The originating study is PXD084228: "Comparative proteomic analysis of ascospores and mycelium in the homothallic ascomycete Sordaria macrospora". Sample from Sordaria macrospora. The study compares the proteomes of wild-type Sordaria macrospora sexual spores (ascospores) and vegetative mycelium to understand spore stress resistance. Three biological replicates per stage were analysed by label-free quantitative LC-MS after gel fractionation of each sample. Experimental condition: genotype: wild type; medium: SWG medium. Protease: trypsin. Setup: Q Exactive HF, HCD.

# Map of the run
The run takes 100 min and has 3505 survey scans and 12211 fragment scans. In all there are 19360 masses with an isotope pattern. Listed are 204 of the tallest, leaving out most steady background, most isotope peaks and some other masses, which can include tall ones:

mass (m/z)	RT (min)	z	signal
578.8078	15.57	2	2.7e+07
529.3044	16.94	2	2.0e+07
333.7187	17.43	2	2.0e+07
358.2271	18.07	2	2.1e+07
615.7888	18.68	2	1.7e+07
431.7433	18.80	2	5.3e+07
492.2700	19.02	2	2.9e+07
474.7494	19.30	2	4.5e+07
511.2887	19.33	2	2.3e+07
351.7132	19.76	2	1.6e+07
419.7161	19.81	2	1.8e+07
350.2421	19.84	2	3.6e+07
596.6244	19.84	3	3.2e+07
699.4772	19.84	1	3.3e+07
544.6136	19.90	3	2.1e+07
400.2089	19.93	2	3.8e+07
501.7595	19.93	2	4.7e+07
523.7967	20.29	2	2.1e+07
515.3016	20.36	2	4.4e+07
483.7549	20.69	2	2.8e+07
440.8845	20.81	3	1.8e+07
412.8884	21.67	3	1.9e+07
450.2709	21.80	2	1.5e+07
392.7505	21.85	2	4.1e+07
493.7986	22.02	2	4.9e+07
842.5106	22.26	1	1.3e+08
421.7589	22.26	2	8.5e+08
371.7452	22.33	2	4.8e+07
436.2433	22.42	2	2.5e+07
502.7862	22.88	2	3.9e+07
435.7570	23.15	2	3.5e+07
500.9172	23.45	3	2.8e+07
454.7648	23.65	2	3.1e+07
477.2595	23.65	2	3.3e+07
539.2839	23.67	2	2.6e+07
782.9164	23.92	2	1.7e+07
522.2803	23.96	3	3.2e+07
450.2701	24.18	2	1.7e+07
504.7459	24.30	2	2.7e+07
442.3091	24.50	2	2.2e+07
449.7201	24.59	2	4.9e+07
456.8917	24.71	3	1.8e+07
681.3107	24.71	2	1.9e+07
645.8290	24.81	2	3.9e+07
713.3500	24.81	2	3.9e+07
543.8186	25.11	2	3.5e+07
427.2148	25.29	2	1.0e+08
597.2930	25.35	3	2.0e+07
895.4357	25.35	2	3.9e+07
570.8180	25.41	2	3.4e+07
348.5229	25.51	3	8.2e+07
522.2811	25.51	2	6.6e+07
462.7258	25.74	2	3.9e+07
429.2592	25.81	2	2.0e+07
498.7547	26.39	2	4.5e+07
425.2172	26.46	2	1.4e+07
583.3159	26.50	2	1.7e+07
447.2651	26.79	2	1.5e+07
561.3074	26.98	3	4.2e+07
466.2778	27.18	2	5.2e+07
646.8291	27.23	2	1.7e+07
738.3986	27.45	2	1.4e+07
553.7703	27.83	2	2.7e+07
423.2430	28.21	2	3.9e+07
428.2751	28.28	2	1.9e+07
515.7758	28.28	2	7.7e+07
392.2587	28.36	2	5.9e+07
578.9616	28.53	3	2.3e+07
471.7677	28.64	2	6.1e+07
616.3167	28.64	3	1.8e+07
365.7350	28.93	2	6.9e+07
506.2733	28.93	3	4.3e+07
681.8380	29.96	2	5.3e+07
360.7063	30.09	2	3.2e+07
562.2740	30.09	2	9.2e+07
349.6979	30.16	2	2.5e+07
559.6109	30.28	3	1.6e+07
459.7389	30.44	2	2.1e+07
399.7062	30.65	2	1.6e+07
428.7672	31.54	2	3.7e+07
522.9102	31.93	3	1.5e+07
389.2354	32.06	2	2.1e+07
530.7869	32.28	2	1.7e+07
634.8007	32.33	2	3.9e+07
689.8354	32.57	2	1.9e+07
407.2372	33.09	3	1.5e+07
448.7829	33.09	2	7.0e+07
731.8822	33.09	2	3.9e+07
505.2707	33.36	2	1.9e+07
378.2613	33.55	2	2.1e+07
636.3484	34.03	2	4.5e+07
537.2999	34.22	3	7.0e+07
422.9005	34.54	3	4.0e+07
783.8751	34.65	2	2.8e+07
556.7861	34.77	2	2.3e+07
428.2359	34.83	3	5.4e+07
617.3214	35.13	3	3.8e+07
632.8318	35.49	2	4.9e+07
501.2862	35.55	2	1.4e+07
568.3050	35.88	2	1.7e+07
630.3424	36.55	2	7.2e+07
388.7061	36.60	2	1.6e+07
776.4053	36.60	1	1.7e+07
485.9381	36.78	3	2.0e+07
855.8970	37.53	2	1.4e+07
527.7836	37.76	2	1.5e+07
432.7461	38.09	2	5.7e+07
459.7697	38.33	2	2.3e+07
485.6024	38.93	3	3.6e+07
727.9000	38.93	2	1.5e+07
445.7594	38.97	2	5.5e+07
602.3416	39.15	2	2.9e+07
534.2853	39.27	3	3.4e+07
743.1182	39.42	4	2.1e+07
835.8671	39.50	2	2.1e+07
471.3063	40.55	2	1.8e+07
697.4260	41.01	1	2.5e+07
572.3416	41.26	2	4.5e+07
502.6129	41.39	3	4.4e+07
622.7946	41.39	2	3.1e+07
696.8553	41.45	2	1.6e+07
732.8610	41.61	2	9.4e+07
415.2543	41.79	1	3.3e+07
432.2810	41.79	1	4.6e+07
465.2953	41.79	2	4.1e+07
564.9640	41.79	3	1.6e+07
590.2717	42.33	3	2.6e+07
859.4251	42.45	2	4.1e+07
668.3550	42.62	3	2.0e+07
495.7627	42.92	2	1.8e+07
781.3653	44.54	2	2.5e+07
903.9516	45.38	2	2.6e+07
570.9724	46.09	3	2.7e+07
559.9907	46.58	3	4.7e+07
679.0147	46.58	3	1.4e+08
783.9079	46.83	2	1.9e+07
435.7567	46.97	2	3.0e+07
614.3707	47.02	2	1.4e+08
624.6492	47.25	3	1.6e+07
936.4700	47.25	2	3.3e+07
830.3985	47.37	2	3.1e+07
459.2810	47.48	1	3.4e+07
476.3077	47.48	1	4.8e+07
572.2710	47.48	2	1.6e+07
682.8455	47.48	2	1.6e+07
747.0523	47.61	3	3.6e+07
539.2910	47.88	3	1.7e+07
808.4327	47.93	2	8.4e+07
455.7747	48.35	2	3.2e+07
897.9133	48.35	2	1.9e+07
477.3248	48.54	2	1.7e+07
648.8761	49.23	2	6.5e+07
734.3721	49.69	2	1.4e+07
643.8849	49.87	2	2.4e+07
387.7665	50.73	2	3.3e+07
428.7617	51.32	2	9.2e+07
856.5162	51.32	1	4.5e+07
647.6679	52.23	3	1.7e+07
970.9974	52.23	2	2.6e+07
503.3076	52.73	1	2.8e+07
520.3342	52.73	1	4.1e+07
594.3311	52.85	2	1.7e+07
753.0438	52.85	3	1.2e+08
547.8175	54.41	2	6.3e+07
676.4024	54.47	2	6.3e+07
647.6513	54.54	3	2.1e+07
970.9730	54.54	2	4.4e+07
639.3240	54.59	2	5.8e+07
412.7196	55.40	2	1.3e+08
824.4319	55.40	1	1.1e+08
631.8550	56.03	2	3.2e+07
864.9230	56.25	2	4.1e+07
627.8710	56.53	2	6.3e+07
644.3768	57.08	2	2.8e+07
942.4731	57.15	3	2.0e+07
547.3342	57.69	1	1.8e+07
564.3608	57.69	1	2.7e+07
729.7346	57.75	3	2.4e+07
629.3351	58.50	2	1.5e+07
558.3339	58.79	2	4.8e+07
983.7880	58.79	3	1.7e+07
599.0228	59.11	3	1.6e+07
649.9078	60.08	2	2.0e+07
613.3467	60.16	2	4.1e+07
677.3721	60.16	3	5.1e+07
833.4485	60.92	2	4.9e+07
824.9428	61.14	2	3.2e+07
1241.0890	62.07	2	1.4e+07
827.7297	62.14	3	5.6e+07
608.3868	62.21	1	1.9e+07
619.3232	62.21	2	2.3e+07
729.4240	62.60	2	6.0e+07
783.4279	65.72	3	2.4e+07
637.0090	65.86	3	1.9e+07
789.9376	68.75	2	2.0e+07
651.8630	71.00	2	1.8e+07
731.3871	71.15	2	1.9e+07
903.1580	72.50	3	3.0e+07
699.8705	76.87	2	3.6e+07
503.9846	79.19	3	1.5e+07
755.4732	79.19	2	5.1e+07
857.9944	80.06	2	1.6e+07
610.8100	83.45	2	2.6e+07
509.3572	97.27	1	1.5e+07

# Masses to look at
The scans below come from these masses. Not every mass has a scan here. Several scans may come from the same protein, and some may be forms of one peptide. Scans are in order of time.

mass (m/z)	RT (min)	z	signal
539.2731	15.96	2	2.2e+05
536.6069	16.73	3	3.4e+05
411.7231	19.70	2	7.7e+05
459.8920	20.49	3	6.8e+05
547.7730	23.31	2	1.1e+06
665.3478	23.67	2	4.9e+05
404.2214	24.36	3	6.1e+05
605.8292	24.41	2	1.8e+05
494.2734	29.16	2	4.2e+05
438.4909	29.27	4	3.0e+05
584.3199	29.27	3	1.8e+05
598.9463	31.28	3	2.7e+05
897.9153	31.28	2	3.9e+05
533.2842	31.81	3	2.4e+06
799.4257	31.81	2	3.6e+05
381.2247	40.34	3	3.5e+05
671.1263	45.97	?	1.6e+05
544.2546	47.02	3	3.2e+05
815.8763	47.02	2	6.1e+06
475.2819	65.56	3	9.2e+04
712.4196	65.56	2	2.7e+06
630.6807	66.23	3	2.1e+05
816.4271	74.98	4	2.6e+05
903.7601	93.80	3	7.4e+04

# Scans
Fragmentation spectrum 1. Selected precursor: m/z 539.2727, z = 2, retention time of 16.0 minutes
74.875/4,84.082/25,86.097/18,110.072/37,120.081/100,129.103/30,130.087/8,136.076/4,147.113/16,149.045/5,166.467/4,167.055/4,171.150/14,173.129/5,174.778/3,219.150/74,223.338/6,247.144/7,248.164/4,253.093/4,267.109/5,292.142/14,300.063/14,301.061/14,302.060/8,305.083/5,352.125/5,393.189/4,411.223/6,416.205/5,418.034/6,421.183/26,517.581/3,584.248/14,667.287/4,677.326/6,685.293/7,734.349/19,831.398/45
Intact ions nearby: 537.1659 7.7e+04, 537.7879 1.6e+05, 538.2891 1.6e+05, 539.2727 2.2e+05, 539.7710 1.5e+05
Proposed sequence: VFPGHEYTK, confident, 99%
From: hydroxyacylglutathione hydrolase (SMACR_02597, A0A8S9A722)
Matched peaks:
| m/z | ion |
|---|---|
| 84.082 | imm. K-NH3 |
| 110.072 | imm. H |
| 120.081 | imm. F |
| 129.103 | y(1)-H2O |
| 130.087 | y(1)-NH3 |
| 136.076 | imm. Y |
| 147.113 | y(1) |
| 219.150 | a(2) |
| 247.144 | b(2) |
| 248.164 | y(2) |
| 267.109 | int(HE) |
| 292.142 | int(PGH) |
| 411.223 | y(3) |
| 416.205 | y(7)²⁺ |
| 421.183 | int(PGHE) |
| 584.248 | int(PGHEY) |
| 677.326 | y(5) |
| 685.293 | int(PGHEYT) |
| 734.349 | y(6) |
| 831.398 | y(7) |

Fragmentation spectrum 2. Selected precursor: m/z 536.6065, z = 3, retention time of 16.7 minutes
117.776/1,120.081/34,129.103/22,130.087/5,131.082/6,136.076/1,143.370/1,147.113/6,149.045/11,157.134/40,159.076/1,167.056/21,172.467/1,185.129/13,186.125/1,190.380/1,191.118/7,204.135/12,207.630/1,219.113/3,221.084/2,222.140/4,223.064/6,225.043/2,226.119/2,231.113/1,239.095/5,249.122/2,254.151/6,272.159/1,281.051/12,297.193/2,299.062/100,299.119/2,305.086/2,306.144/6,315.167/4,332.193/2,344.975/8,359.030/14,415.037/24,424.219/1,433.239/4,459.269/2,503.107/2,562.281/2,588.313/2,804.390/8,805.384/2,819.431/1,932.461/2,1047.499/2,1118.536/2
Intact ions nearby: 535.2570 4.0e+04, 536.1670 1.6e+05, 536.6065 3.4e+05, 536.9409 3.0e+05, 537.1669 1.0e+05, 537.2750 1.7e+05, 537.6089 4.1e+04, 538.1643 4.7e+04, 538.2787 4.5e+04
Proposed sequence: ALSAFADKNQETQGK, confident, 99%
From: hydroxyacylglutathione hydrolase (SMACR_02597, A0A8S9A722)
Matched peaks:
| m/z | ion |
|---|---|
| 120.081 | imm. F |
| 129.103 | y(1)-H2O |
| 130.087 | y(1)-NH3 |
| 147.113 | y(1) |
| 157.134 | a(2) |
| 185.129 | b(2) |
| 186.125 | y(2)-H2O |
| 204.135 | y(2) |
| 254.151 | b(3)-H2O |
| 272.159 | b(3) |
| 306.144 | int(SAF) |
| 315.167 | y(3)-NH3 |
| 332.193 | y(3) |
| 433.239 | y(4) |
| 562.281 | y(5) |
| 804.390 | y(7) |
| 932.461 | y(8) |
| 1047.499 | y(9) |
| 1118.536 | y(10) |

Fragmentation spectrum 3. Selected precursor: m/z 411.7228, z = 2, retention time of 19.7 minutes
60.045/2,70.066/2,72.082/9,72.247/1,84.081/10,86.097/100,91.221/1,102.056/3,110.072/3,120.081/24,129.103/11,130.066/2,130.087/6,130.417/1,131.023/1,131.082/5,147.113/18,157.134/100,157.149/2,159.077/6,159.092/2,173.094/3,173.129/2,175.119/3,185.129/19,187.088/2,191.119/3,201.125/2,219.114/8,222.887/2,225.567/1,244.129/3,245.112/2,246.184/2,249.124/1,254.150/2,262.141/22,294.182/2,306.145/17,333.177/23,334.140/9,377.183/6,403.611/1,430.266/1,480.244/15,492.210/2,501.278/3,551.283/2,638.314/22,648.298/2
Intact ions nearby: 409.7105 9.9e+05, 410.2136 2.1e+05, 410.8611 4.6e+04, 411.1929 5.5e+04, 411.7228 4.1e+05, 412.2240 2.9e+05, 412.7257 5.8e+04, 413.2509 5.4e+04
Compared with scan 2, the neutral mass is about 785.37 Da lighter. Recurring here: that scan's b(2) and y(1). Moved by the same mass: that scan's y(9) to 262.141 (y(2) here), y(10) to 333.177 (y(3) here).
Proposed sequence: ALSAFADK, confident, 99%
From: hydroxyacylglutathione hydrolase (SMACR_02597, A0A8S9A722)
Matched peaks:
| m/z | ion |
|---|---|
| 60.045 | imm. S |
| 84.081 | imm. K-NH3 |
| 86.097 | imm. L/I |
| 120.081 | imm. F |
| 129.103 | y(1)-H2O |
| 130.087 | y(1)-NH3 |
| 131.082 | int(SA-CO) |
| 147.113 | y(1) |
| 157.134 | a(2) |
| 159.077 | int(SA) |
| 173.129 | int(LS-CO) |
| 185.129 | b(2) |
| 191.119 | int(AF-CO) |
| 201.125 | int(LS) |
| 219.114 | int(AF) |
| 244.129 | y(2)-H2O |
| 245.112 | y(2)-NH3 |
| 254.150 | b(3)-H2O |
| 262.141 | y(2) |
| 306.145 | int(SAF) |
| 333.177 | y(3) |
| 334.140 | int(FAD) |
| 377.183 | int(SAFA) |
| 480.244 | y(4) |
| 551.283 | y(5) |
| 638.314 | y(6) |

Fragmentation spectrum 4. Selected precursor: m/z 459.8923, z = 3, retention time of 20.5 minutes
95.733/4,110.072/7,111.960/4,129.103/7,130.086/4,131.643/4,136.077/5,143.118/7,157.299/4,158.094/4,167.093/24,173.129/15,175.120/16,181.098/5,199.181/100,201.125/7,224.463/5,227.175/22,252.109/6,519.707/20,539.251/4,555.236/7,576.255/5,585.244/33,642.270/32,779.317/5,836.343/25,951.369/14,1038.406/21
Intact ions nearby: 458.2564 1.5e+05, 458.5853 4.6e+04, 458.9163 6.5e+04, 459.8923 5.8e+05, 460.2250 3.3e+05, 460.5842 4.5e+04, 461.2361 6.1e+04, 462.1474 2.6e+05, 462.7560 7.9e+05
Proposed sequence: LLLSDGH(cam)SC(cam)YR, tentative, 60%
From: 40S ribosomal protein S6 (SMACR_06262, A0A8S8ZJN1), if the peptide is right
Matched peaks:
| m/z | ion |
|---|---|
| 110.072 | imm. H |
| 136.077 | imm. Y |
| 158.094 | y(1)-NH3 |
| 173.129 | int(LS-CO) |
| 175.120 | y(1) |
| 199.181 | a(2) |
| 201.125 | int(LS) |
| 227.175 | b(2) |
| 252.109 | int(GH(cam)) |
| 519.707 | y(8)²⁺ |
| 576.255 | y(9)²⁺ |
| 585.244 | y(4) |
| 779.317 | y(5) |
| 836.343 | y(6) |
| 951.369 | y(7) |
| 1038.406 | y(8) |

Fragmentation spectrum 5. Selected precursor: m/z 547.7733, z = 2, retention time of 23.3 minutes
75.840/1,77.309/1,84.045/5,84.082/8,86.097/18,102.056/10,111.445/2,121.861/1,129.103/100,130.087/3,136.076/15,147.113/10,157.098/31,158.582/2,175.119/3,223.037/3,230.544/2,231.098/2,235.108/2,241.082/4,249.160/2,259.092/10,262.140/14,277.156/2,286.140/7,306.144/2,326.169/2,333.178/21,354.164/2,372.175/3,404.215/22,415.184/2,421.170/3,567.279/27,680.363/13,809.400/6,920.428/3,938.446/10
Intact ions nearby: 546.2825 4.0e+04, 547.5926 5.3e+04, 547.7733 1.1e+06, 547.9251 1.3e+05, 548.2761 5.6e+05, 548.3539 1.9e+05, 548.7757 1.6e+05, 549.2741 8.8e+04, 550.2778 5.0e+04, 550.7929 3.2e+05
Proposed sequence: GVEEIYAADK, confident, 99%
From: Uncharacterized protein (SMACR_05570, A0A8S8ZFM4)
Matched peaks:
| m/z | ion |
|---|---|
| 84.045 | imm. E-H2O |
| 84.082 | imm. K-NH3 |
| 86.097 | imm. L/I |
| 102.056 | imm. E |
| 129.103 | a(2) |
| 130.087 | y(1)-NH3 |
| 136.076 | imm. Y |
| 147.113 | y(1) |
| 157.098 | b(2) |
| 231.098 | int(EE-CO) |
| 235.108 | int(YA) |
| 241.082 | int(EE-H2O) |
| 249.160 | int(IY-CO) |
| 259.092 | int(EE) |
| 262.140 | y(2) |
| 277.156 | int(IY) |
| 286.140 | b(3) |
| 306.144 | int(YAA) |
| 333.178 | y(3) |
| 354.164 | int(EEI-H2O) |
| 372.175 | int(EEI) |
| 404.215 | y(4) |
| 415.184 | b(4) |
| 421.170 | int(YAAD) |
| 567.279 | y(5) |
| 680.363 | y(6) |
| 809.400 | y(7) |
| 938.446 | y(8) |

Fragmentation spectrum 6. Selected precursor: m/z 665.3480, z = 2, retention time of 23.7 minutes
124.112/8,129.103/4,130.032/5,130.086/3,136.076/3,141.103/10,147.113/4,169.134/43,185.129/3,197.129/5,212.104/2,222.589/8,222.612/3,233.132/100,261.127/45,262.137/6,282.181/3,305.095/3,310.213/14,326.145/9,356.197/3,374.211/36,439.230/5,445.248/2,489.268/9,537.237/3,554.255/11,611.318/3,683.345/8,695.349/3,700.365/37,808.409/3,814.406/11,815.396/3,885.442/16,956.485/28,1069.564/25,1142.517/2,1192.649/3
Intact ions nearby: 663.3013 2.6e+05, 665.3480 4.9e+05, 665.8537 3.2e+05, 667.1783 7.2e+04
Proposed sequence: M(ox)ILAANPNNIDK, confident, 99%
From: Inositol-1-monophosphatase (SMACR_00999, A0A8S8ZN28)
Matched peaks:
| m/z | ion |
|---|---|
| 129.103 | y(1)-H2O |
| 130.086 | y(1)-NH3 |
| 147.113 | y(1) |
| 185.129 | int(LA) |
| 197.129 | b(2)-CH4SO |
| 212.104 | int(NP) |
| 233.132 | a(2) |
| 261.127 | b(2) |
| 262.137 | y(2) |
| 310.213 | b(3)-CH4SO |
| 326.145 | int(NPN) |
| 356.197 | b(3)-H2O |
| 374.211 | b(3) |
| 439.230 | int(PNNI) |
| 445.248 | b(4) |
| 489.268 | y(4) |
| 554.255 | int(PNNID) |
| 700.365 | y(6) |
| 814.406 | y(7) |
| 885.442 | y(8) |
| 956.485 | y(9) |
| 1069.564 | y(10) |

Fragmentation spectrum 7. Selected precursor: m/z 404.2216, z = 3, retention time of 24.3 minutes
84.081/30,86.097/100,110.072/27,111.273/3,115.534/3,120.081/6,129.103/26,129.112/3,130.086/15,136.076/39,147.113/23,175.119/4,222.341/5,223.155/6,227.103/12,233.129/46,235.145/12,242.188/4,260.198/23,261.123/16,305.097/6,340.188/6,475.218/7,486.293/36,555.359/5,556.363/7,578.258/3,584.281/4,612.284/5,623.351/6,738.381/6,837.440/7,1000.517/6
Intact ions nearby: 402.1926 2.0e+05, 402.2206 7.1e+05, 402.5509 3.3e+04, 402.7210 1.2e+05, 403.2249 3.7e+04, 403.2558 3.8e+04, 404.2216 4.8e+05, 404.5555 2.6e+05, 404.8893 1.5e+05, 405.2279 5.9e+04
Proposed sequence: IPYVDHPELK, confident, 99%
From: Uncharacterized protein (SMACR_05570, A0A8S8ZFM4)
Matched peaks:
| m/z | ion |
|---|---|
| 84.081 | imm. K-NH3 |
| 86.097 | imm. L/I |
| 110.072 | imm. H |
| 129.103 | y(1)-H2O |
| 130.086 | y(1)-NH3 |
| 136.076 | imm. Y |
| 147.113 | y(1) |
| 227.103 | int(PE) |
| 233.129 | int(PY-CO) |
| 242.188 | y(2)-H2O |
| 260.198 | y(2) |
| 261.123 | int(PY) |
| 340.188 | int(PEL) |
| 475.218 | int(PYVD) |
| 486.293 | y(4) |
| 623.351 | y(5) |
| 738.381 | y(6) |
| 837.440 | y(7) |
| 1000.517 | y(8) |

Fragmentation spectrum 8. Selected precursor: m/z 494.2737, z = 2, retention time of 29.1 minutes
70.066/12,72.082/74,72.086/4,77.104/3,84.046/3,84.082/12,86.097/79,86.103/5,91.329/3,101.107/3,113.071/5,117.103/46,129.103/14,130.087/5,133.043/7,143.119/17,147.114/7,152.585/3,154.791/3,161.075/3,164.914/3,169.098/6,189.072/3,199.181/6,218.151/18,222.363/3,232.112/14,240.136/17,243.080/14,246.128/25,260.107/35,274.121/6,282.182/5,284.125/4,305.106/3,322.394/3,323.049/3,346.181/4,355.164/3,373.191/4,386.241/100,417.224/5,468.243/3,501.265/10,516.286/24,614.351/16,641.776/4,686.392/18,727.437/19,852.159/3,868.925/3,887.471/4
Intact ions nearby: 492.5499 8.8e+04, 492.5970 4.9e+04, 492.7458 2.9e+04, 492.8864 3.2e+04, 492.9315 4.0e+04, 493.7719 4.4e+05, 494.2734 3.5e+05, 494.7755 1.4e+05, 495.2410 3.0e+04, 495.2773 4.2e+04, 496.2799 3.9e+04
Proposed sequence: VC(cam)LLDPAAK isolated at M+1, confident, 99%
From: Uncharacterized protein (SMACR_05570, A0A8S8ZFM4)
Matched peaks:
| m/z | ion |
|---|---|
| 70.066 | imm. P |
| 72.082 | imm. V |
| 84.082 | imm. K-NH3 |
| 86.097 | imm. L/I |
| 101.107 | imm. K |
| 129.103 | y(1)-H2O |
| 130.087 | y(1)-NH3 |
| 133.043 | imm. C(cam) |
| 147.114 | y(1) |
| 169.098 | int(PA) |
| 218.151 | y(2) |
| 232.112 | a(2) |
| 240.136 | int(PAA) |
| 246.128 | int(C(cam)L-CO) |
| 260.107 | b(2) |
| 274.121 | int(C(cam)L) |
| 284.125 | int(DPA) |
| 355.164 | int(DPAA) |
| 373.191 | b(3) |
| 386.241 | y(4) |
| 501.265 | y(5) |
| 614.351 | y(6) |
| 727.437 | y(7) |
| 887.471 | y(8) |

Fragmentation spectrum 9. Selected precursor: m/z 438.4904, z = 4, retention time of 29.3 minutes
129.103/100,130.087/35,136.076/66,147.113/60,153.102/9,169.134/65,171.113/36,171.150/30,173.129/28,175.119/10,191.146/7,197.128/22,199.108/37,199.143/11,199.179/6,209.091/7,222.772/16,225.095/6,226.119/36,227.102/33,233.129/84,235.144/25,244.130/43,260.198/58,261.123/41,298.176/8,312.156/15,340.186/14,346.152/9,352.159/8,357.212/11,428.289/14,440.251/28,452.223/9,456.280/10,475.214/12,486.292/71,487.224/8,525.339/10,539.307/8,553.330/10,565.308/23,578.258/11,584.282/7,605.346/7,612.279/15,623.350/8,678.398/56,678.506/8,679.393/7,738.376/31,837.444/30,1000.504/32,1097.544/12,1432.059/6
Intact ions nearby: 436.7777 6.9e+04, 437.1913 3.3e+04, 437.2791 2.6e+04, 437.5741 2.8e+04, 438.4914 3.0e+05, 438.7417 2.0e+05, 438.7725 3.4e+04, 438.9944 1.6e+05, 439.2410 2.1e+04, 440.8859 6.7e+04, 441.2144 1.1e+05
Against scan 7, this peptide measures about 540.29 Da heavier. Shared peaks include scan 7's y(1), y(2), y(4), y(5), y(6), y(7) and y(8).
Proposed sequence: TPVDKIPYVDHPELK, confident, 99%
From: Uncharacterized protein (SMACR_05570, A0A8S8ZFM4)
Matched peaks:
| m/z | ion |
|---|---|
| 129.103 | y(1)-H2O |
| 130.087 | y(1)-NH3 |
| 136.076 | imm. Y |
| 147.113 | y(1) |
| 171.113 | a(2) |
| 199.108 | b(2) |
| 260.198 | y(2) |
| 298.176 | b(3) |
| 312.156 | int(PVD) |
| 340.186 | int(PEL) |
| 352.159 | int(VDH) |
| 357.212 | int(DKI) |
| 440.251 | int(PVDK) |
| 456.280 | int(VDKI) |
| 475.214 | int(PYVD) |
| 486.292 | y(4) |
| 553.330 | int(PVDKI) |
| 605.346 | y(5)-H2O |
| 612.279 | int(PYVDH) |
| 623.350 | y(5) |
| 738.376 | y(6) |
| 837.444 | y(7) |
| 1000.504 | y(8) |
| 1097.544 | y(9) |

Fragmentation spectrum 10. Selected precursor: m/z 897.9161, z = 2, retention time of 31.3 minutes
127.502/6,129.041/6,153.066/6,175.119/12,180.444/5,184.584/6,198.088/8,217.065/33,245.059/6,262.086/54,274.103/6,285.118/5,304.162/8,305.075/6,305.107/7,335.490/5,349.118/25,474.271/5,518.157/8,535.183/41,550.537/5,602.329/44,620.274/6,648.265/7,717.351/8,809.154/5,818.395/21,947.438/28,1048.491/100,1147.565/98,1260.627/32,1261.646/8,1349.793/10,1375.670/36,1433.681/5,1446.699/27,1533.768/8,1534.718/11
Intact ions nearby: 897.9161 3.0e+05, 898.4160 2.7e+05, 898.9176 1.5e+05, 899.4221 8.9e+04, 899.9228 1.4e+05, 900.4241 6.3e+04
Proposed sequence: M(ox)NSADIVTETDQAVER, confident, 99%
From: Inositol-1-monophosphatase (SMACR_00999, A0A8S8ZN28)
Matched peaks:
| m/z | ion |
|---|---|
| 175.119 | y(1) |
| 198.088 | b(2)-CH4SO |
| 245.059 | b(2)-NH3 |
| 262.086 | b(2) |
| 274.103 | int(SAD) |
| 285.118 | b(3)-CH4SO |
| 304.162 | y(2) |
| 349.118 | b(3) |
| 474.271 | y(4) |
| 518.157 | b(5)-NH3 |
| 535.183 | b(5) |
| 602.329 | y(5) |
| 620.274 | a(6) |
| 648.265 | b(6) |
| 717.351 | y(6) |
| 818.395 | y(7) |
| 947.438 | y(8) |
| 1048.491 | y(9) |
| 1147.565 | y(10) |
| 1260.627 | y(11) |
| 1375.670 | y(12) |
| 1446.699 | y(13) |

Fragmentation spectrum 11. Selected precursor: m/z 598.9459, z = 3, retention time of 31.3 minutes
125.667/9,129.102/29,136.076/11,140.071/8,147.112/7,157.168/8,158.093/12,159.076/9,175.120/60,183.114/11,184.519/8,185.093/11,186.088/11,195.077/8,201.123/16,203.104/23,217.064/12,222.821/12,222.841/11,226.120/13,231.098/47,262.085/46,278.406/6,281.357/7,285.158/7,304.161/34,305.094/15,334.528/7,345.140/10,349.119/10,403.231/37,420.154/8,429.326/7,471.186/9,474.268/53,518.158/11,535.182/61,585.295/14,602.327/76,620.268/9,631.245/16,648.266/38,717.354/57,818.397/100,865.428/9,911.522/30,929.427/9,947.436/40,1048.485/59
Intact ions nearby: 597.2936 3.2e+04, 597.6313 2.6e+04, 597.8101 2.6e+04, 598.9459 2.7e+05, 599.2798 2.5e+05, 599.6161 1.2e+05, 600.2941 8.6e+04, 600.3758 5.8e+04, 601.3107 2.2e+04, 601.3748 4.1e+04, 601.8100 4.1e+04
Same neutral mass as scan 10, at another charge and at about the same time. Shared peaks include that scan's y(1), y(2), y(4), y(5), y(6), y(7), y(8) and y(9).
Proposed sequence: M(ox)NSADIVTETDQAVER, confident, 99%
From: Inositol-1-monophosphatase (SMACR_00999, A0A8S8ZN28)
Matched peaks:
| m/z | ion |
|---|---|
| 158.093 | y(1)-NH3 |
| 159.076 | int(SA) |
| 175.120 | y(1) |
| 183.114 | int(VT-H2O) |
| 201.123 | int(VT) |
| 203.104 | int(TE-CO) |
| 231.098 | int(TE) |
| 262.085 | b(2) |
| 304.161 | y(2) |
| 345.140 | int(TDQ) |
| 349.119 | b(3) |
| 403.231 | y(3) |
| 420.154 | b(4) |
| 471.186 | b(5)-CH4SO |
| 474.268 | y(4) |
| 518.158 | b(5)-NH3 |
| 535.182 | b(5) |
| 585.295 | y(5)-NH3 |
| 602.327 | y(5) |
| 620.268 | a(6) |
| 631.245 | b(6)-NH3 |
| 648.266 | b(6) |
| 717.354 | y(6) |
| 818.397 | y(7) |
| 929.427 | y(8)-H2O |
| 947.436 | y(8) |
| 1048.485 | y(9) |

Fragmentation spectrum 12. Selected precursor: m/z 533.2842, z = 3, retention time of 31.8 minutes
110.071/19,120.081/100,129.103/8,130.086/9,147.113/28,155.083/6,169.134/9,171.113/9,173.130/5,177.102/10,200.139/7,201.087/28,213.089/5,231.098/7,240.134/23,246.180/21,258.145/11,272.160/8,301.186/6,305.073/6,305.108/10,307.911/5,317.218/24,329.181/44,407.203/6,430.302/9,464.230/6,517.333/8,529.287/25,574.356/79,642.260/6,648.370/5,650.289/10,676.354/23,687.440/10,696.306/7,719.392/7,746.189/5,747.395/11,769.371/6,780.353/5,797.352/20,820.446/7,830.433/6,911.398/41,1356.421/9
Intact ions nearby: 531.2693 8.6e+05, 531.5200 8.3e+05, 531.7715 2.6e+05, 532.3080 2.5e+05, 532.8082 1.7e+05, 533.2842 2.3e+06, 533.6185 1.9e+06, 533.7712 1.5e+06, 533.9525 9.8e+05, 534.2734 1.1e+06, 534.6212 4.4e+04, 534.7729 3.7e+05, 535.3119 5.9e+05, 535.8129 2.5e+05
Proposed sequence: TPAHGEGFNIGSIAVK, confident, 99%
From: hydroxyacylglutathione hydrolase (SMACR_02597, A0A8S9A722)
Matched peaks:
| m/z | ion |
|---|---|
| 110.071 | imm. H |
| 120.081 | imm. F |
| 129.103 | y(1)-H2O |
| 130.086 | y(1)-NH3 |
| 147.113 | y(1) |
| 171.113 | a(2) |
| 240.134 | int(IGS-H2O) |
| 246.180 | y(2) |
| 258.145 | int(IGS) |
| 272.160 | int(SIA) |
| 317.218 | y(3) |
| 329.181 | int(GSIA) |
| 407.203 | b(4) |
| 430.302 | y(4) |
| 464.230 | b(5) |
| 517.333 | y(5) |
| 574.356 | y(6) |
| 650.289 | b(7) |
| 687.440 | y(7) |
| 797.352 | b(8) |
| 911.398 | b(9) |

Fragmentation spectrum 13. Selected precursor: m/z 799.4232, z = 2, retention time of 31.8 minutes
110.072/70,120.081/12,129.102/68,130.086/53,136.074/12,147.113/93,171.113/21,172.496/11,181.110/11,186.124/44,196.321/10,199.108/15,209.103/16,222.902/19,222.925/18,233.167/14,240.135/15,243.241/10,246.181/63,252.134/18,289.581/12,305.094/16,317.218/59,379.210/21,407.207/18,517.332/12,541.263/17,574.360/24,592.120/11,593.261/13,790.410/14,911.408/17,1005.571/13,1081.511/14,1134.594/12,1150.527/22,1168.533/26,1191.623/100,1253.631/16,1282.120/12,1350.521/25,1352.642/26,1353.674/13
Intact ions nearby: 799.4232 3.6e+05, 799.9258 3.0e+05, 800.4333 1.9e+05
The same neutral mass as scan 12, in a different charge state and at about the same time. The peaks in common include scan 12's b(4), b(9), y(1), y(2), y(3), y(5) and y(6).
Proposed sequence: TPAHGEGFNIGSIAVK, confident, 99%
From: hydroxyacylglutathione hydrolase (SMACR_02597, A0A8S9A722)
Matched peaks:
| m/z | ion |
|---|---|
| 110.072 | imm. H |
| 120.081 | imm. F |
| 129.102 | y(1)-H2O |
| 130.086 | y(1)-NH3 |
| 147.113 | y(1) |
| 171.113 | a(2) |
| 181.110 | int(AH-CO) |
| 199.108 | b(2) |
| 209.103 | int(AH) |
| 246.181 | y(2) |
| 252.134 | b(3)-H2O |
| 317.218 | y(3) |
| 379.210 | a(4) |
| 407.207 | b(4) |
| 517.332 | y(5) |
| 541.263 | b(11)²⁺ |
| 574.360 | y(6) |
| 593.261 | b(6) |
| 790.410 | prec-H2O²⁺ |
| 911.408 | b(9) |
| 1005.571 | y(10) |
| 1081.511 | b(11) |
| 1134.594 | y(11) |
| 1150.527 | b(12)-H2O |
| 1168.533 | b(12) |
| 1191.623 | y(12) |
| 1352.642 | b(14) |

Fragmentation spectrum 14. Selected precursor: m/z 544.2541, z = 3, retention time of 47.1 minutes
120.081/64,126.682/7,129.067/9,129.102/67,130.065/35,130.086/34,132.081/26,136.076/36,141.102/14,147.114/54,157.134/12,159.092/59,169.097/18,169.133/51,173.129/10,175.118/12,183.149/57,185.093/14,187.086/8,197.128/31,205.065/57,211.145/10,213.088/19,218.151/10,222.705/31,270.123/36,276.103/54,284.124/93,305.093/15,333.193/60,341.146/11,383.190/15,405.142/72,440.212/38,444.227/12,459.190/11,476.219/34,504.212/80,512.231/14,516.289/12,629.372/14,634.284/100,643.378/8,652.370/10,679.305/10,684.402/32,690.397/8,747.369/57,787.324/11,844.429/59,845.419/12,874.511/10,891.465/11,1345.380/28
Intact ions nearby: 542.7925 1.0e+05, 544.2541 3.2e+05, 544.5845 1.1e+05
Proposed sequence: M(ox)GAEVPADPLGDEWK, confident, 99%
From: 40S ribosomal protein S6 (SMACR_06262, A0A8S8ZJN1)
Matched peaks:
| m/z | ion |
|---|---|
| 129.067 | int(GA) |
| 129.102 | y(1)-H2O |
| 130.086 | y(1)-NH3 |
| 141.102 | int(PA-CO) |
| 147.114 | y(1) |
| 159.092 | imm. W |
| 169.097 | int(PA) |
| 169.133 | int(VP-CO) |
| 183.149 | int(PL-CO) |
| 185.093 | int(DP-CO) |
| 197.128 | int(VP) |
| 205.065 | b(2) |
| 211.145 | int(PL) |
| 213.088 | int(DP) |
| 276.103 | b(3) |
| 284.124 | int(PAD) |
| 333.193 | y(2) |
| 341.146 | b(4)-CH4SO |
| 383.190 | int(VPAD) |
| 405.142 | b(4) |
| 440.212 | b(5)-CH4SO |
| 444.227 | y(3)-H2O |
| 476.219 | a(5) |
| 504.212 | b(5) |
| 634.284 | y(5) |
| 747.369 | y(6) |
| 787.324 | b(8) |
| 844.429 | y(7) |

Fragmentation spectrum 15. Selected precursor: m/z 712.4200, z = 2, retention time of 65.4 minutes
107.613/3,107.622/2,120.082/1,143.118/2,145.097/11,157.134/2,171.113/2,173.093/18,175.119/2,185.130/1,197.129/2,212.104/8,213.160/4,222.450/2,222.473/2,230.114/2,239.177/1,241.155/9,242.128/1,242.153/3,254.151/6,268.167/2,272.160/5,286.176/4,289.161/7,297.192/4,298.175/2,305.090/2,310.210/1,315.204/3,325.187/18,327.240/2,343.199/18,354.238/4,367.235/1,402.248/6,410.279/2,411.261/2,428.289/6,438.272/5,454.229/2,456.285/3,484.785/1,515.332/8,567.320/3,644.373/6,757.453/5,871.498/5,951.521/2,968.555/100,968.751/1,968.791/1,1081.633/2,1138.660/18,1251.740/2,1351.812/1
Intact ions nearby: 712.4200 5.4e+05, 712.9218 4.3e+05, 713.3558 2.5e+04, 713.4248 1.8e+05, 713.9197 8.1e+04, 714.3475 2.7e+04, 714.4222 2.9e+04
Proposed sequence: TALGLPNLEIIGGR, confident, 99%
From: hydroxyacylglutathione hydrolase (SMACR_02597, A0A8S9A722)
Matched peaks:
| m/z | ion |
|---|---|
| 143.118 | int(LG-CO) |
| 145.097 | a(2) |
| 157.134 | int(AL-CO) |
| 171.113 | int(LG) |
| 173.093 | b(2) |
| 175.119 | y(1) |
| 185.130 | int(AL) |
| 212.104 | int(PN) |
| 268.167 | b(3)-H2O |
| 286.176 | b(3) |
| 289.161 | y(3) |
| 315.204 | a(4) |
| 325.187 | b(4)-H2O |
| 343.199 | b(4) |
| 402.248 | y(4) |
| 428.289 | a(5) |
| 438.272 | b(5)-H2O |
| 454.229 | int(PNLE) |
| 456.285 | b(5) |
| 484.785 | y(9)²⁺ |
| 515.332 | y(5) |
| 644.373 | y(6) |
| 757.453 | y(7) |
| 871.498 | y(8) |
| 951.521 | y(9)-NH3 |
| 968.555 | y(9) |
| 1081.633 | y(10) |
| 1138.660 | y(11) |
| 1251.740 | y(12) |

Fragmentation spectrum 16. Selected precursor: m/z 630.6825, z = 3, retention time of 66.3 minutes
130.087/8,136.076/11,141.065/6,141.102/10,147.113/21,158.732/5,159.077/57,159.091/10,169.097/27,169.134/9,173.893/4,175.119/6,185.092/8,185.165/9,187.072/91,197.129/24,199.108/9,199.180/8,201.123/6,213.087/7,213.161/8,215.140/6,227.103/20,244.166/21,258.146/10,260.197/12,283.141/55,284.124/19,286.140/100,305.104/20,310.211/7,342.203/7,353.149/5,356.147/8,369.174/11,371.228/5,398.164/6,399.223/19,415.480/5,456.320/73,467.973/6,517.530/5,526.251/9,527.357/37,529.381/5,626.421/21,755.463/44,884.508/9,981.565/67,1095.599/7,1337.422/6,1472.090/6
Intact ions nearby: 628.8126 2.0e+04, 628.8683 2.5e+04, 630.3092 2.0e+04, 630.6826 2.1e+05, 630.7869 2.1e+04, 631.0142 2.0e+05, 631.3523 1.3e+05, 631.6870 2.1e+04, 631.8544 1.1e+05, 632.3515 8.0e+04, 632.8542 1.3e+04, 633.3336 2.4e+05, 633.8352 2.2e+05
Proposed sequence: DAVIIDPANPEEVAPVLK, confident, 99%
From: hydroxyacylglutathione hydrolase (SMACR_02597, A0A8S9A722)
Matched peaks:
| m/z | ion |
|---|---|
| 130.087 | y(1)-NH3 |
| 141.102 | int(PA-CO) |
| 147.113 | y(1) |
| 159.077 | a(2) |
| 169.097 | int(PA) |
| 169.134 | int(PV-CO) |
| 185.092 | int(DP-CO) |
| 185.165 | int(VI-CO) |
| 187.072 | b(2) |
| 197.129 | int(PV) |
| 199.108 | int(PE-CO) |
| 213.087 | int(DP) |
| 213.161 | int(VI) |
| 227.103 | int(PE) |
| 258.146 | a(3) |
| 260.197 | y(2) |
| 283.141 | int(PAN) |
| 284.124 | int(DPA) |
| 286.140 | b(3) |
| 310.211 | int(PVL) |
| 342.203 | int(IID) |
| 356.147 | int(PEE) |
| 371.228 | a(4) |
| 398.164 | int(DPAN) |
| 399.223 | b(4) |
| 456.320 | y(4) |
| 526.251 | int(PEEVA) |
| 527.357 | y(5) |
| 626.421 | y(6) |
| 755.463 | y(7) |
| 884.508 | y(8) |
| 981.565 | y(9) |
| 1095.599 | y(10) |

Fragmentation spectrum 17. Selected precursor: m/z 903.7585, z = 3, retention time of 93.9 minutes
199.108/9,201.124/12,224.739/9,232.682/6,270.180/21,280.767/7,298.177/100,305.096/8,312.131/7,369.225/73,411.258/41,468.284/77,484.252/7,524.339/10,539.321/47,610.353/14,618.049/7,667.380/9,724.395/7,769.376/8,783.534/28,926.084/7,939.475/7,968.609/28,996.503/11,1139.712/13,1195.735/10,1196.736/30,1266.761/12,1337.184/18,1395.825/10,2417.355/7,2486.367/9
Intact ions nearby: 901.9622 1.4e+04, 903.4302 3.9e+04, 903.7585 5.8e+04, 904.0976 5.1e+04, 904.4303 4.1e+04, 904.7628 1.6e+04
Proposed sequence: DLSPEDGETFDVFLFGGILGDDPPR isolated at M+1, tentative, 60%
From: Uncharacterized protein (SMACR_05570, A0A8S8ZFM4), if the peptide is right
Matched peaks:
| m/z | ion |
|---|---|
| 201.124 | a(2) |
| 369.225 | y(3) |
| 484.252 | y(4) |
| 769.376 | y(7) |
| 939.475 | y(9) |
| 996.503 | y(10) |

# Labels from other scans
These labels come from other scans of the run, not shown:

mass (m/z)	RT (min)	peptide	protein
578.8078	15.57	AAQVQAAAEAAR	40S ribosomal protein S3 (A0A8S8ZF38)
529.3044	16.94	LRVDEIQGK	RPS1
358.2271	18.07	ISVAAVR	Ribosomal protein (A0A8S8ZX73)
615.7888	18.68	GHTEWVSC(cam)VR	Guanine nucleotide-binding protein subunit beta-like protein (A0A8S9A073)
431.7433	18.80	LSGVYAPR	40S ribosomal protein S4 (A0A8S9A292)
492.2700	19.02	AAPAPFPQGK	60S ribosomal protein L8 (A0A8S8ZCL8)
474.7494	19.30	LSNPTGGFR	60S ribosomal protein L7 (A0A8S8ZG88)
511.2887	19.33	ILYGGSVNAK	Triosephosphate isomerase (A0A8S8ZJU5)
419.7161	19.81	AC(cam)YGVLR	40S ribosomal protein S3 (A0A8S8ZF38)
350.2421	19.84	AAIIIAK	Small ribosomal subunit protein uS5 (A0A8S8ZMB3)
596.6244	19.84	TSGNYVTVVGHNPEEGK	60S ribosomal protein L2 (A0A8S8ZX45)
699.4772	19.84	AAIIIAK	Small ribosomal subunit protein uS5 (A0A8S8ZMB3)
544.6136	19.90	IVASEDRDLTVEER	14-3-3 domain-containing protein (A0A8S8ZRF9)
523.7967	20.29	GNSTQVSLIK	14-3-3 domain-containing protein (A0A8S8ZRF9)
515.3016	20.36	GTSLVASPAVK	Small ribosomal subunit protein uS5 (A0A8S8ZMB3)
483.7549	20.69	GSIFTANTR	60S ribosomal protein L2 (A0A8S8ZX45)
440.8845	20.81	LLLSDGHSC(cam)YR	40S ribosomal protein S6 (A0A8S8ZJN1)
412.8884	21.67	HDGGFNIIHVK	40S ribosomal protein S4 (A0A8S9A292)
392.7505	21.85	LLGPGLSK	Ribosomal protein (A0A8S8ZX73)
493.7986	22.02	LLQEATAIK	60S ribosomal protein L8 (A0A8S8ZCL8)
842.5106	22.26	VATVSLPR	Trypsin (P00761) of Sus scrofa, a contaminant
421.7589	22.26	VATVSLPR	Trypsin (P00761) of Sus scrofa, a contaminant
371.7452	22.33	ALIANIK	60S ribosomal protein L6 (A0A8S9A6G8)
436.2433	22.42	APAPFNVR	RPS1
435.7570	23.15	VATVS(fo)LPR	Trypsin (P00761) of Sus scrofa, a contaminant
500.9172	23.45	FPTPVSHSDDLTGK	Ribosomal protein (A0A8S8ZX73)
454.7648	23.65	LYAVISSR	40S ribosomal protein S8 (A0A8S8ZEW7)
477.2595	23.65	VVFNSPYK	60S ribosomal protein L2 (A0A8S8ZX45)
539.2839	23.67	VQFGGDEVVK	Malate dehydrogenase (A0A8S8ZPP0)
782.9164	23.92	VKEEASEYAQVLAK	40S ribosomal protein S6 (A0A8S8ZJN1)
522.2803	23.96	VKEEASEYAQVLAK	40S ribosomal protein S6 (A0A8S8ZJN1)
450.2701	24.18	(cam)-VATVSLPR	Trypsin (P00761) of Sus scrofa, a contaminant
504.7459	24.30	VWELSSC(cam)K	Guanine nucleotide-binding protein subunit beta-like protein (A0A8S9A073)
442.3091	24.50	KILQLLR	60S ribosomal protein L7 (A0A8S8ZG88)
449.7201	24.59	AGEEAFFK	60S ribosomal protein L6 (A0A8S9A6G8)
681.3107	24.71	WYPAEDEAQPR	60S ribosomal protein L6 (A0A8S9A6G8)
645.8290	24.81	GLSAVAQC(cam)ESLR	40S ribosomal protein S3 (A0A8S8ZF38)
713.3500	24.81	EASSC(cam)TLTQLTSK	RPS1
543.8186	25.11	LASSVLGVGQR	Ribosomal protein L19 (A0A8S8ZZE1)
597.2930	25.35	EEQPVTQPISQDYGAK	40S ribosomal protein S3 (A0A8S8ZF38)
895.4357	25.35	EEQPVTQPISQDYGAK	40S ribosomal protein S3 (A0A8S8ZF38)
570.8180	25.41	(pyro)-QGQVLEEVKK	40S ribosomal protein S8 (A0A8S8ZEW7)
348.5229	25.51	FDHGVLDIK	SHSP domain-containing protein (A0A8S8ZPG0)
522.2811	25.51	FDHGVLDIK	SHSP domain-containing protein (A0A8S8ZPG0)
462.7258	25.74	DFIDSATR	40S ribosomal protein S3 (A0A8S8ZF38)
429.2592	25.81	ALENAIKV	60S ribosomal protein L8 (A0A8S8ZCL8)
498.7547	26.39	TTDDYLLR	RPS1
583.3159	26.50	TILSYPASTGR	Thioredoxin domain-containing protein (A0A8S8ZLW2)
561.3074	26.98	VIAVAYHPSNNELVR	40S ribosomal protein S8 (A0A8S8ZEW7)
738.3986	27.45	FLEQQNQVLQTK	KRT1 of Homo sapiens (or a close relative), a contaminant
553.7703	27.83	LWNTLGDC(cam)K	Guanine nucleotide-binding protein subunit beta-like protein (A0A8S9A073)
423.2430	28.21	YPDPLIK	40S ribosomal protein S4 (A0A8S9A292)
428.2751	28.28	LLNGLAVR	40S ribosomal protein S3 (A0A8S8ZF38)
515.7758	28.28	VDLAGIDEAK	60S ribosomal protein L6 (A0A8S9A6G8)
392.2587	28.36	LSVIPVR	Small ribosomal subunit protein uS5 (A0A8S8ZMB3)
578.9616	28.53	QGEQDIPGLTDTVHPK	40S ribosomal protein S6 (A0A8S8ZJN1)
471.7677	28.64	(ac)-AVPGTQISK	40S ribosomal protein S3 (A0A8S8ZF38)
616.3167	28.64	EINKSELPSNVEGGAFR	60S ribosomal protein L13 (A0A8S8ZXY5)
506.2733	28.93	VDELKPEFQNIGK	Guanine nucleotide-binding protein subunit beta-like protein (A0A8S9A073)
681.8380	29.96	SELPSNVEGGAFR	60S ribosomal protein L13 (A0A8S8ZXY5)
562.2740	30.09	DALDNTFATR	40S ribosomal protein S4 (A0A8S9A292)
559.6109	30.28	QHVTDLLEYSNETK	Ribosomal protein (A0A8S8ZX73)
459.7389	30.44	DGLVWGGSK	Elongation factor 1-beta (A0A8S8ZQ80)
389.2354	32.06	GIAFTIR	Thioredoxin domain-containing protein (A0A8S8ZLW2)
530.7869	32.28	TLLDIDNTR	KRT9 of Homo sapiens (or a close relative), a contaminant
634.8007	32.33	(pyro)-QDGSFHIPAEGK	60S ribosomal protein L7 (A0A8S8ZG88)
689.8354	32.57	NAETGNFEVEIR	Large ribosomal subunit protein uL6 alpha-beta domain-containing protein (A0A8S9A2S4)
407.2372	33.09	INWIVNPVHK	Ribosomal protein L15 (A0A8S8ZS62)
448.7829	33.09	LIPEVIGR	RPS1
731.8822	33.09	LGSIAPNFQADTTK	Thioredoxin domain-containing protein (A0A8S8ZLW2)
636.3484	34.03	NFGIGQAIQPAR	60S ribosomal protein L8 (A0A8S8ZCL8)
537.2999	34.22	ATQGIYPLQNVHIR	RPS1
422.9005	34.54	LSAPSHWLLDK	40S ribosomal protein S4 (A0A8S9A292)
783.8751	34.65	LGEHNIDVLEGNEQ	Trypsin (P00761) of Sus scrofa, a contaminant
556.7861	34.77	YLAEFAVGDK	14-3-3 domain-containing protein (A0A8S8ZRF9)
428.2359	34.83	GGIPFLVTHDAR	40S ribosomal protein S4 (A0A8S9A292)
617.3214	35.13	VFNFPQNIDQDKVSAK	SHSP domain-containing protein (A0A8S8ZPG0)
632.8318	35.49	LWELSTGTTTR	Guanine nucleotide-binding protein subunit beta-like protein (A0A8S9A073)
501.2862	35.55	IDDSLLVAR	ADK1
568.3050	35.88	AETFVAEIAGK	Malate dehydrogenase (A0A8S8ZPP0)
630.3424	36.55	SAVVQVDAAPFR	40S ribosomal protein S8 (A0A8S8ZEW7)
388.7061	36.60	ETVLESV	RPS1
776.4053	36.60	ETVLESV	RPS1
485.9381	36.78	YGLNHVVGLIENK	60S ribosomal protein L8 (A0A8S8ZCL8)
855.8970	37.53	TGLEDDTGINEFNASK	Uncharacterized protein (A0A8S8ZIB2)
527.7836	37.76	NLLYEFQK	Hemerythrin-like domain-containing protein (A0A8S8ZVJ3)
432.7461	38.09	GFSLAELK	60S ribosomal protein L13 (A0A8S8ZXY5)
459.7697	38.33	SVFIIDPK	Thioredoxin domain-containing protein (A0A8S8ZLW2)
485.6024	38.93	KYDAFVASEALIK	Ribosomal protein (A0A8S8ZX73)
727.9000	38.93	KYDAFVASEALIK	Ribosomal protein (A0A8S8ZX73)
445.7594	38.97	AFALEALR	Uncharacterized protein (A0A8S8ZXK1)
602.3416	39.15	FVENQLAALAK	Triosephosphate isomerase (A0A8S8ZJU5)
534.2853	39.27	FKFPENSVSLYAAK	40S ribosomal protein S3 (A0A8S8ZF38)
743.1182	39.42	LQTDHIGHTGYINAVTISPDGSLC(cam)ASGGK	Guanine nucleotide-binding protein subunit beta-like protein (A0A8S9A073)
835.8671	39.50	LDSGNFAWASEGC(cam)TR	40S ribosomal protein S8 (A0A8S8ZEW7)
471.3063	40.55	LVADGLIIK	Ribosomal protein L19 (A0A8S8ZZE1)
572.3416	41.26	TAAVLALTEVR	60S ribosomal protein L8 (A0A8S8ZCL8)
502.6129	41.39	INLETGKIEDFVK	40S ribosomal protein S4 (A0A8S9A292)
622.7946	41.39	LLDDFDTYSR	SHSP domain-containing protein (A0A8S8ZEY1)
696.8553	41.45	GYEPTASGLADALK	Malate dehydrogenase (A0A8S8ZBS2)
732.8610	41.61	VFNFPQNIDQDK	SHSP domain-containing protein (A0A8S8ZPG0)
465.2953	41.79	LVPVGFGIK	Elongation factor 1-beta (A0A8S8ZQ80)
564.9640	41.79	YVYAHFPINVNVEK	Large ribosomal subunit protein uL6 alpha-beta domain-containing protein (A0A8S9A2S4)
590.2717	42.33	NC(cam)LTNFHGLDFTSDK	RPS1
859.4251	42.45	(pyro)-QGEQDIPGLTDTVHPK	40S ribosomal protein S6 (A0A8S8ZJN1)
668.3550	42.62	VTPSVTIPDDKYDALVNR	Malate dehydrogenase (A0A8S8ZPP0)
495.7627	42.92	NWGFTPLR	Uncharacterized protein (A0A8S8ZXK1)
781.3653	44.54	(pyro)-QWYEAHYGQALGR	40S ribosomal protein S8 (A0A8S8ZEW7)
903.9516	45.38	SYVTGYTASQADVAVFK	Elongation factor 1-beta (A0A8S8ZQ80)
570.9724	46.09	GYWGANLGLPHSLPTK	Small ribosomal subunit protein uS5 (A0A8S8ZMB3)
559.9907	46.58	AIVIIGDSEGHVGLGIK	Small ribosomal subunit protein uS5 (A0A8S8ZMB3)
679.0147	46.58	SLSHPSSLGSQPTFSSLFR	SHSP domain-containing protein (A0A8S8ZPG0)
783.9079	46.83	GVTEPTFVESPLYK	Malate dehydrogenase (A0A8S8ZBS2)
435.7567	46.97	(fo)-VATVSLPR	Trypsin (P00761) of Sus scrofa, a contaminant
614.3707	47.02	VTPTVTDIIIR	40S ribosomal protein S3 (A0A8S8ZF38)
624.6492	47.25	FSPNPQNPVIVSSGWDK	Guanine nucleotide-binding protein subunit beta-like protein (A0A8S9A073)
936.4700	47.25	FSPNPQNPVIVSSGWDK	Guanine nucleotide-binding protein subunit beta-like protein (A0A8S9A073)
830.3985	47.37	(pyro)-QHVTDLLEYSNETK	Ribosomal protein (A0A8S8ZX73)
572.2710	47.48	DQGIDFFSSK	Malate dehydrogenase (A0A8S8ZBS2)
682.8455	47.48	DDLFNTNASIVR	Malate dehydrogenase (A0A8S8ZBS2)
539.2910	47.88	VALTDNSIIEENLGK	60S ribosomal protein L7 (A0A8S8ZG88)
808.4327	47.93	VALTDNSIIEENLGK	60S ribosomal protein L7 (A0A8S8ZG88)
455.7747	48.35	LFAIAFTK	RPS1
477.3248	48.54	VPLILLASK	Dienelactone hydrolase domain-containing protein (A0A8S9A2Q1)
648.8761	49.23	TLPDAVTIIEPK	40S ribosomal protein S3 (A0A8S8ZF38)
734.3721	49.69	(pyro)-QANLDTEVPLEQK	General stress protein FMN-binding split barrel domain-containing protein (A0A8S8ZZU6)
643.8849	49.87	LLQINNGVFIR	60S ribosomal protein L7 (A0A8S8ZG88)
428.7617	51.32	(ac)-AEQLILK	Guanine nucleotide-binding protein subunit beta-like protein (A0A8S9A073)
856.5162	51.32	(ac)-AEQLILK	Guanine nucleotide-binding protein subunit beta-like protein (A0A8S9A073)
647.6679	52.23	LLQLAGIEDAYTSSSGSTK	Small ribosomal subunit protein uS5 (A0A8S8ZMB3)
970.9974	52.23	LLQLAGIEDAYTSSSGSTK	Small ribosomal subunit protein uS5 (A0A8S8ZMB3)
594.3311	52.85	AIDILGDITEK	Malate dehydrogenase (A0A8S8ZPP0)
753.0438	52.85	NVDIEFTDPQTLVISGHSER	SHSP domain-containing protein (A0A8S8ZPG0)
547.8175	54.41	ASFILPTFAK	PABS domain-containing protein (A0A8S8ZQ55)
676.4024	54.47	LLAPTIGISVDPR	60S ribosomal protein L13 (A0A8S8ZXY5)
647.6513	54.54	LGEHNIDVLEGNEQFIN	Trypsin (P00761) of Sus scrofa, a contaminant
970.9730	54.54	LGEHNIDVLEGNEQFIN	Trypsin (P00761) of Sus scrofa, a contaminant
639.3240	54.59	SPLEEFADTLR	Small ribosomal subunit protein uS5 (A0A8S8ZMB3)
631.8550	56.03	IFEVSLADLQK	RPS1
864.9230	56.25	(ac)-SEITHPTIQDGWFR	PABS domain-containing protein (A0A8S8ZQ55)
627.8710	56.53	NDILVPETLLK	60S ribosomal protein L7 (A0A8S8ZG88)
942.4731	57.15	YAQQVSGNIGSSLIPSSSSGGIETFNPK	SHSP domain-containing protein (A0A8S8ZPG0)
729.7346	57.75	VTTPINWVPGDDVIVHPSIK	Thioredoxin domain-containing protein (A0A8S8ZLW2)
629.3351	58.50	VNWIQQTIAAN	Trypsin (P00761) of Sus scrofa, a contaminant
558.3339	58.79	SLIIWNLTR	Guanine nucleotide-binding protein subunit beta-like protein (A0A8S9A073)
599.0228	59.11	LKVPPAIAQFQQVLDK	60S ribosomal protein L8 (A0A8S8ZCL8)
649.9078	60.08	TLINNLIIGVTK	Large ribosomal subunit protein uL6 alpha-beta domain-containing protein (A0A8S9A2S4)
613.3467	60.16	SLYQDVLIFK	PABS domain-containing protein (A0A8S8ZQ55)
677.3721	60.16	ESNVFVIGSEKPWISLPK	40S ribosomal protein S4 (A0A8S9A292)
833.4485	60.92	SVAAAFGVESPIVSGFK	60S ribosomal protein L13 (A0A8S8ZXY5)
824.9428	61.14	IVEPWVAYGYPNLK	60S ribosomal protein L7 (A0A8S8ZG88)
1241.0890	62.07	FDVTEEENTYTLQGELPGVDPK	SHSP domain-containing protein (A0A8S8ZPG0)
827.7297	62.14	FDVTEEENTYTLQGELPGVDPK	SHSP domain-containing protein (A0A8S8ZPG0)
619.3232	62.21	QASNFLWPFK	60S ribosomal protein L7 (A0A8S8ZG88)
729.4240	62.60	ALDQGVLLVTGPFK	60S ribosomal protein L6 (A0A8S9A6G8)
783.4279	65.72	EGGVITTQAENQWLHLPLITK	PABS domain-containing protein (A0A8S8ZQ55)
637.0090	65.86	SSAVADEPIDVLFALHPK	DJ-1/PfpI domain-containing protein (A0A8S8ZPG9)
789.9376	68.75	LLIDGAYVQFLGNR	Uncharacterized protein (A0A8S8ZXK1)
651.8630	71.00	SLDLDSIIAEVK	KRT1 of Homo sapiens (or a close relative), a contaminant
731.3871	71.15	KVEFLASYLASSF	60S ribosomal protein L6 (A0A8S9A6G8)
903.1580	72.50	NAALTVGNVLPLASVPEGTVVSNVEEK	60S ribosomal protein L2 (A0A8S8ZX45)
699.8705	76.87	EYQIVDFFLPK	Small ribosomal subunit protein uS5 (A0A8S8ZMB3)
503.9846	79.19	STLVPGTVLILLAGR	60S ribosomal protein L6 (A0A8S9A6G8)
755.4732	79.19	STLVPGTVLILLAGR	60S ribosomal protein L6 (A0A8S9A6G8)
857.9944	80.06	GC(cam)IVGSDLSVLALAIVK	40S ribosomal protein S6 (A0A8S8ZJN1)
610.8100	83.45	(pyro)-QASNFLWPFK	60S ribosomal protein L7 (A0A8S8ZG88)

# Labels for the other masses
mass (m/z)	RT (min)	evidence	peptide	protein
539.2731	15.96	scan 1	VFPGHEYTK	hydroxyacylglutathione hydrolase (A0A8S9A722)
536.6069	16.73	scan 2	ALSAFADKNQETQGK	hydroxyacylglutathione hydrolase (A0A8S9A722)
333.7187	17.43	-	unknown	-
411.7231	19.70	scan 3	ALSAFADK	hydroxyacylglutathione hydrolase (A0A8S9A722)
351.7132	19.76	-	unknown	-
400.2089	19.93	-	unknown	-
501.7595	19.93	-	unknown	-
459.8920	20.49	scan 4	LLLSDGH(cam)SC(cam)YR (uncertain)	40S ribosomal protein S6 (A0A8S8ZJN1), if the peptide is right
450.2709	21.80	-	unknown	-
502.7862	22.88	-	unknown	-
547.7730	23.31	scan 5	GVEEIYAADK	Uncharacterized protein (A0A8S8ZFM4)
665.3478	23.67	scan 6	M(ox)ILAANPNNIDK	Inositol-1-monophosphatase (A0A8S8ZN28)
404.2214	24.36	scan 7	IPYVDHPELK	Uncharacterized protein (A0A8S8ZFM4)
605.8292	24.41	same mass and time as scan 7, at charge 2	IPYVDHPELK	Uncharacterized protein (A0A8S8ZFM4)
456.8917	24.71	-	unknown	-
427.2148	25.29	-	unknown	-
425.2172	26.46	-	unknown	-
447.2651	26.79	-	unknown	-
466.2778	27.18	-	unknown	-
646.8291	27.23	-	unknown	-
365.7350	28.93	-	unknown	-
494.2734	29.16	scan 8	VC(cam)LLDPAAK isolated at M+1	Uncharacterized protein (A0A8S8ZFM4)
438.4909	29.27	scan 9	TPVDKIPYVDHPELK	Uncharacterized protein (A0A8S8ZFM4)
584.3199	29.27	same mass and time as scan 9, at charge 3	TPVDKIPYVDHPELK	Uncharacterized protein (A0A8S8ZFM4)
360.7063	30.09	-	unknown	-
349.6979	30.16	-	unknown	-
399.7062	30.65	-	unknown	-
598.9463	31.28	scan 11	M(ox)NSADIVTETDQAVER	Inositol-1-monophosphatase (A0A8S8ZN28)
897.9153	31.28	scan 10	M(ox)NSADIVTETDQAVER	Inositol-1-monophosphatase (A0A8S8ZN28)
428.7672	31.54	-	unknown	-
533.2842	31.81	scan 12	TPAHGEGFNIGSIAVK	hydroxyacylglutathione hydrolase (A0A8S9A722)
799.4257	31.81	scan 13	TPAHGEGFNIGSIAVK	hydroxyacylglutathione hydrolase (A0A8S9A722)
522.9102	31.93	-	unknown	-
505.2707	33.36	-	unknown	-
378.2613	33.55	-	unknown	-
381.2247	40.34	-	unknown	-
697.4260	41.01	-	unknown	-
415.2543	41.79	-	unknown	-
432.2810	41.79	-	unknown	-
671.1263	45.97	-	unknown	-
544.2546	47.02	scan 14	M(ox)GAEVPADPLGDEWK	40S ribosomal protein S6 (A0A8S8ZJN1)
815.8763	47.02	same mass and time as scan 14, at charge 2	M(ox)GAEVPADPLGDEWK	40S ribosomal protein S6 (A0A8S8ZJN1)
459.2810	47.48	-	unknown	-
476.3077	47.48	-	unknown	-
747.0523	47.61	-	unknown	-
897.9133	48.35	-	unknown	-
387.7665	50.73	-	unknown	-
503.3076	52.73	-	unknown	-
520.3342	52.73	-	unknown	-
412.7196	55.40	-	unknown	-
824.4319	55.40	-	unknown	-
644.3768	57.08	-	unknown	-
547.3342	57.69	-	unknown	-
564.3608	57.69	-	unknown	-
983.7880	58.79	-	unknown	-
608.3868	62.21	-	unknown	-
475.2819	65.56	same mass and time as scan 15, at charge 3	TALGLPNLEIIGGR	hydroxyacylglutathione hydrolase (A0A8S9A722)
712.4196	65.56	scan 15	TALGLPNLEIIGGR	hydroxyacylglutathione hydrolase (A0A8S9A722)
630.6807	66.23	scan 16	DAVIIDPANPEEVAPVLK	hydroxyacylglutathione hydrolase (A0A8S9A722)
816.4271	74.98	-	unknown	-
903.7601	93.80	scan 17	DLSPEDGETFDVFLFGGILGDDPPR isolated at M+1 (uncertain)	Uncharacterized protein (A0A8S8ZFM4), if the peptide is right
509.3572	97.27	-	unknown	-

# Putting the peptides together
- Scans 1, 2, 3, 12, 13, 15 and 16: 6 peptides of hydroxyacylglutathione hydrolase (SMACR_02597, A0A8S9A722). These scans cover residues 52-69, 100-113, 121-136, 199-207 and 224-238 of its 282 residues.
- Scans 5, 7, 8 and 9: 4 peptides of Uncharacterized protein (SMACR_05570, A0A8S8ZFM4). These scans cover residues 66-75, 78-86 and 150-164 of its 207 residues. Scan 17 may belong here too.
- Scans 6, 10 and 11: 2 peptides of Inositol-1-monophosphatase (SMACR_00999, A0A8S8ZN28). These scans cover residues 23-34 and 38-53 of its 305 residues.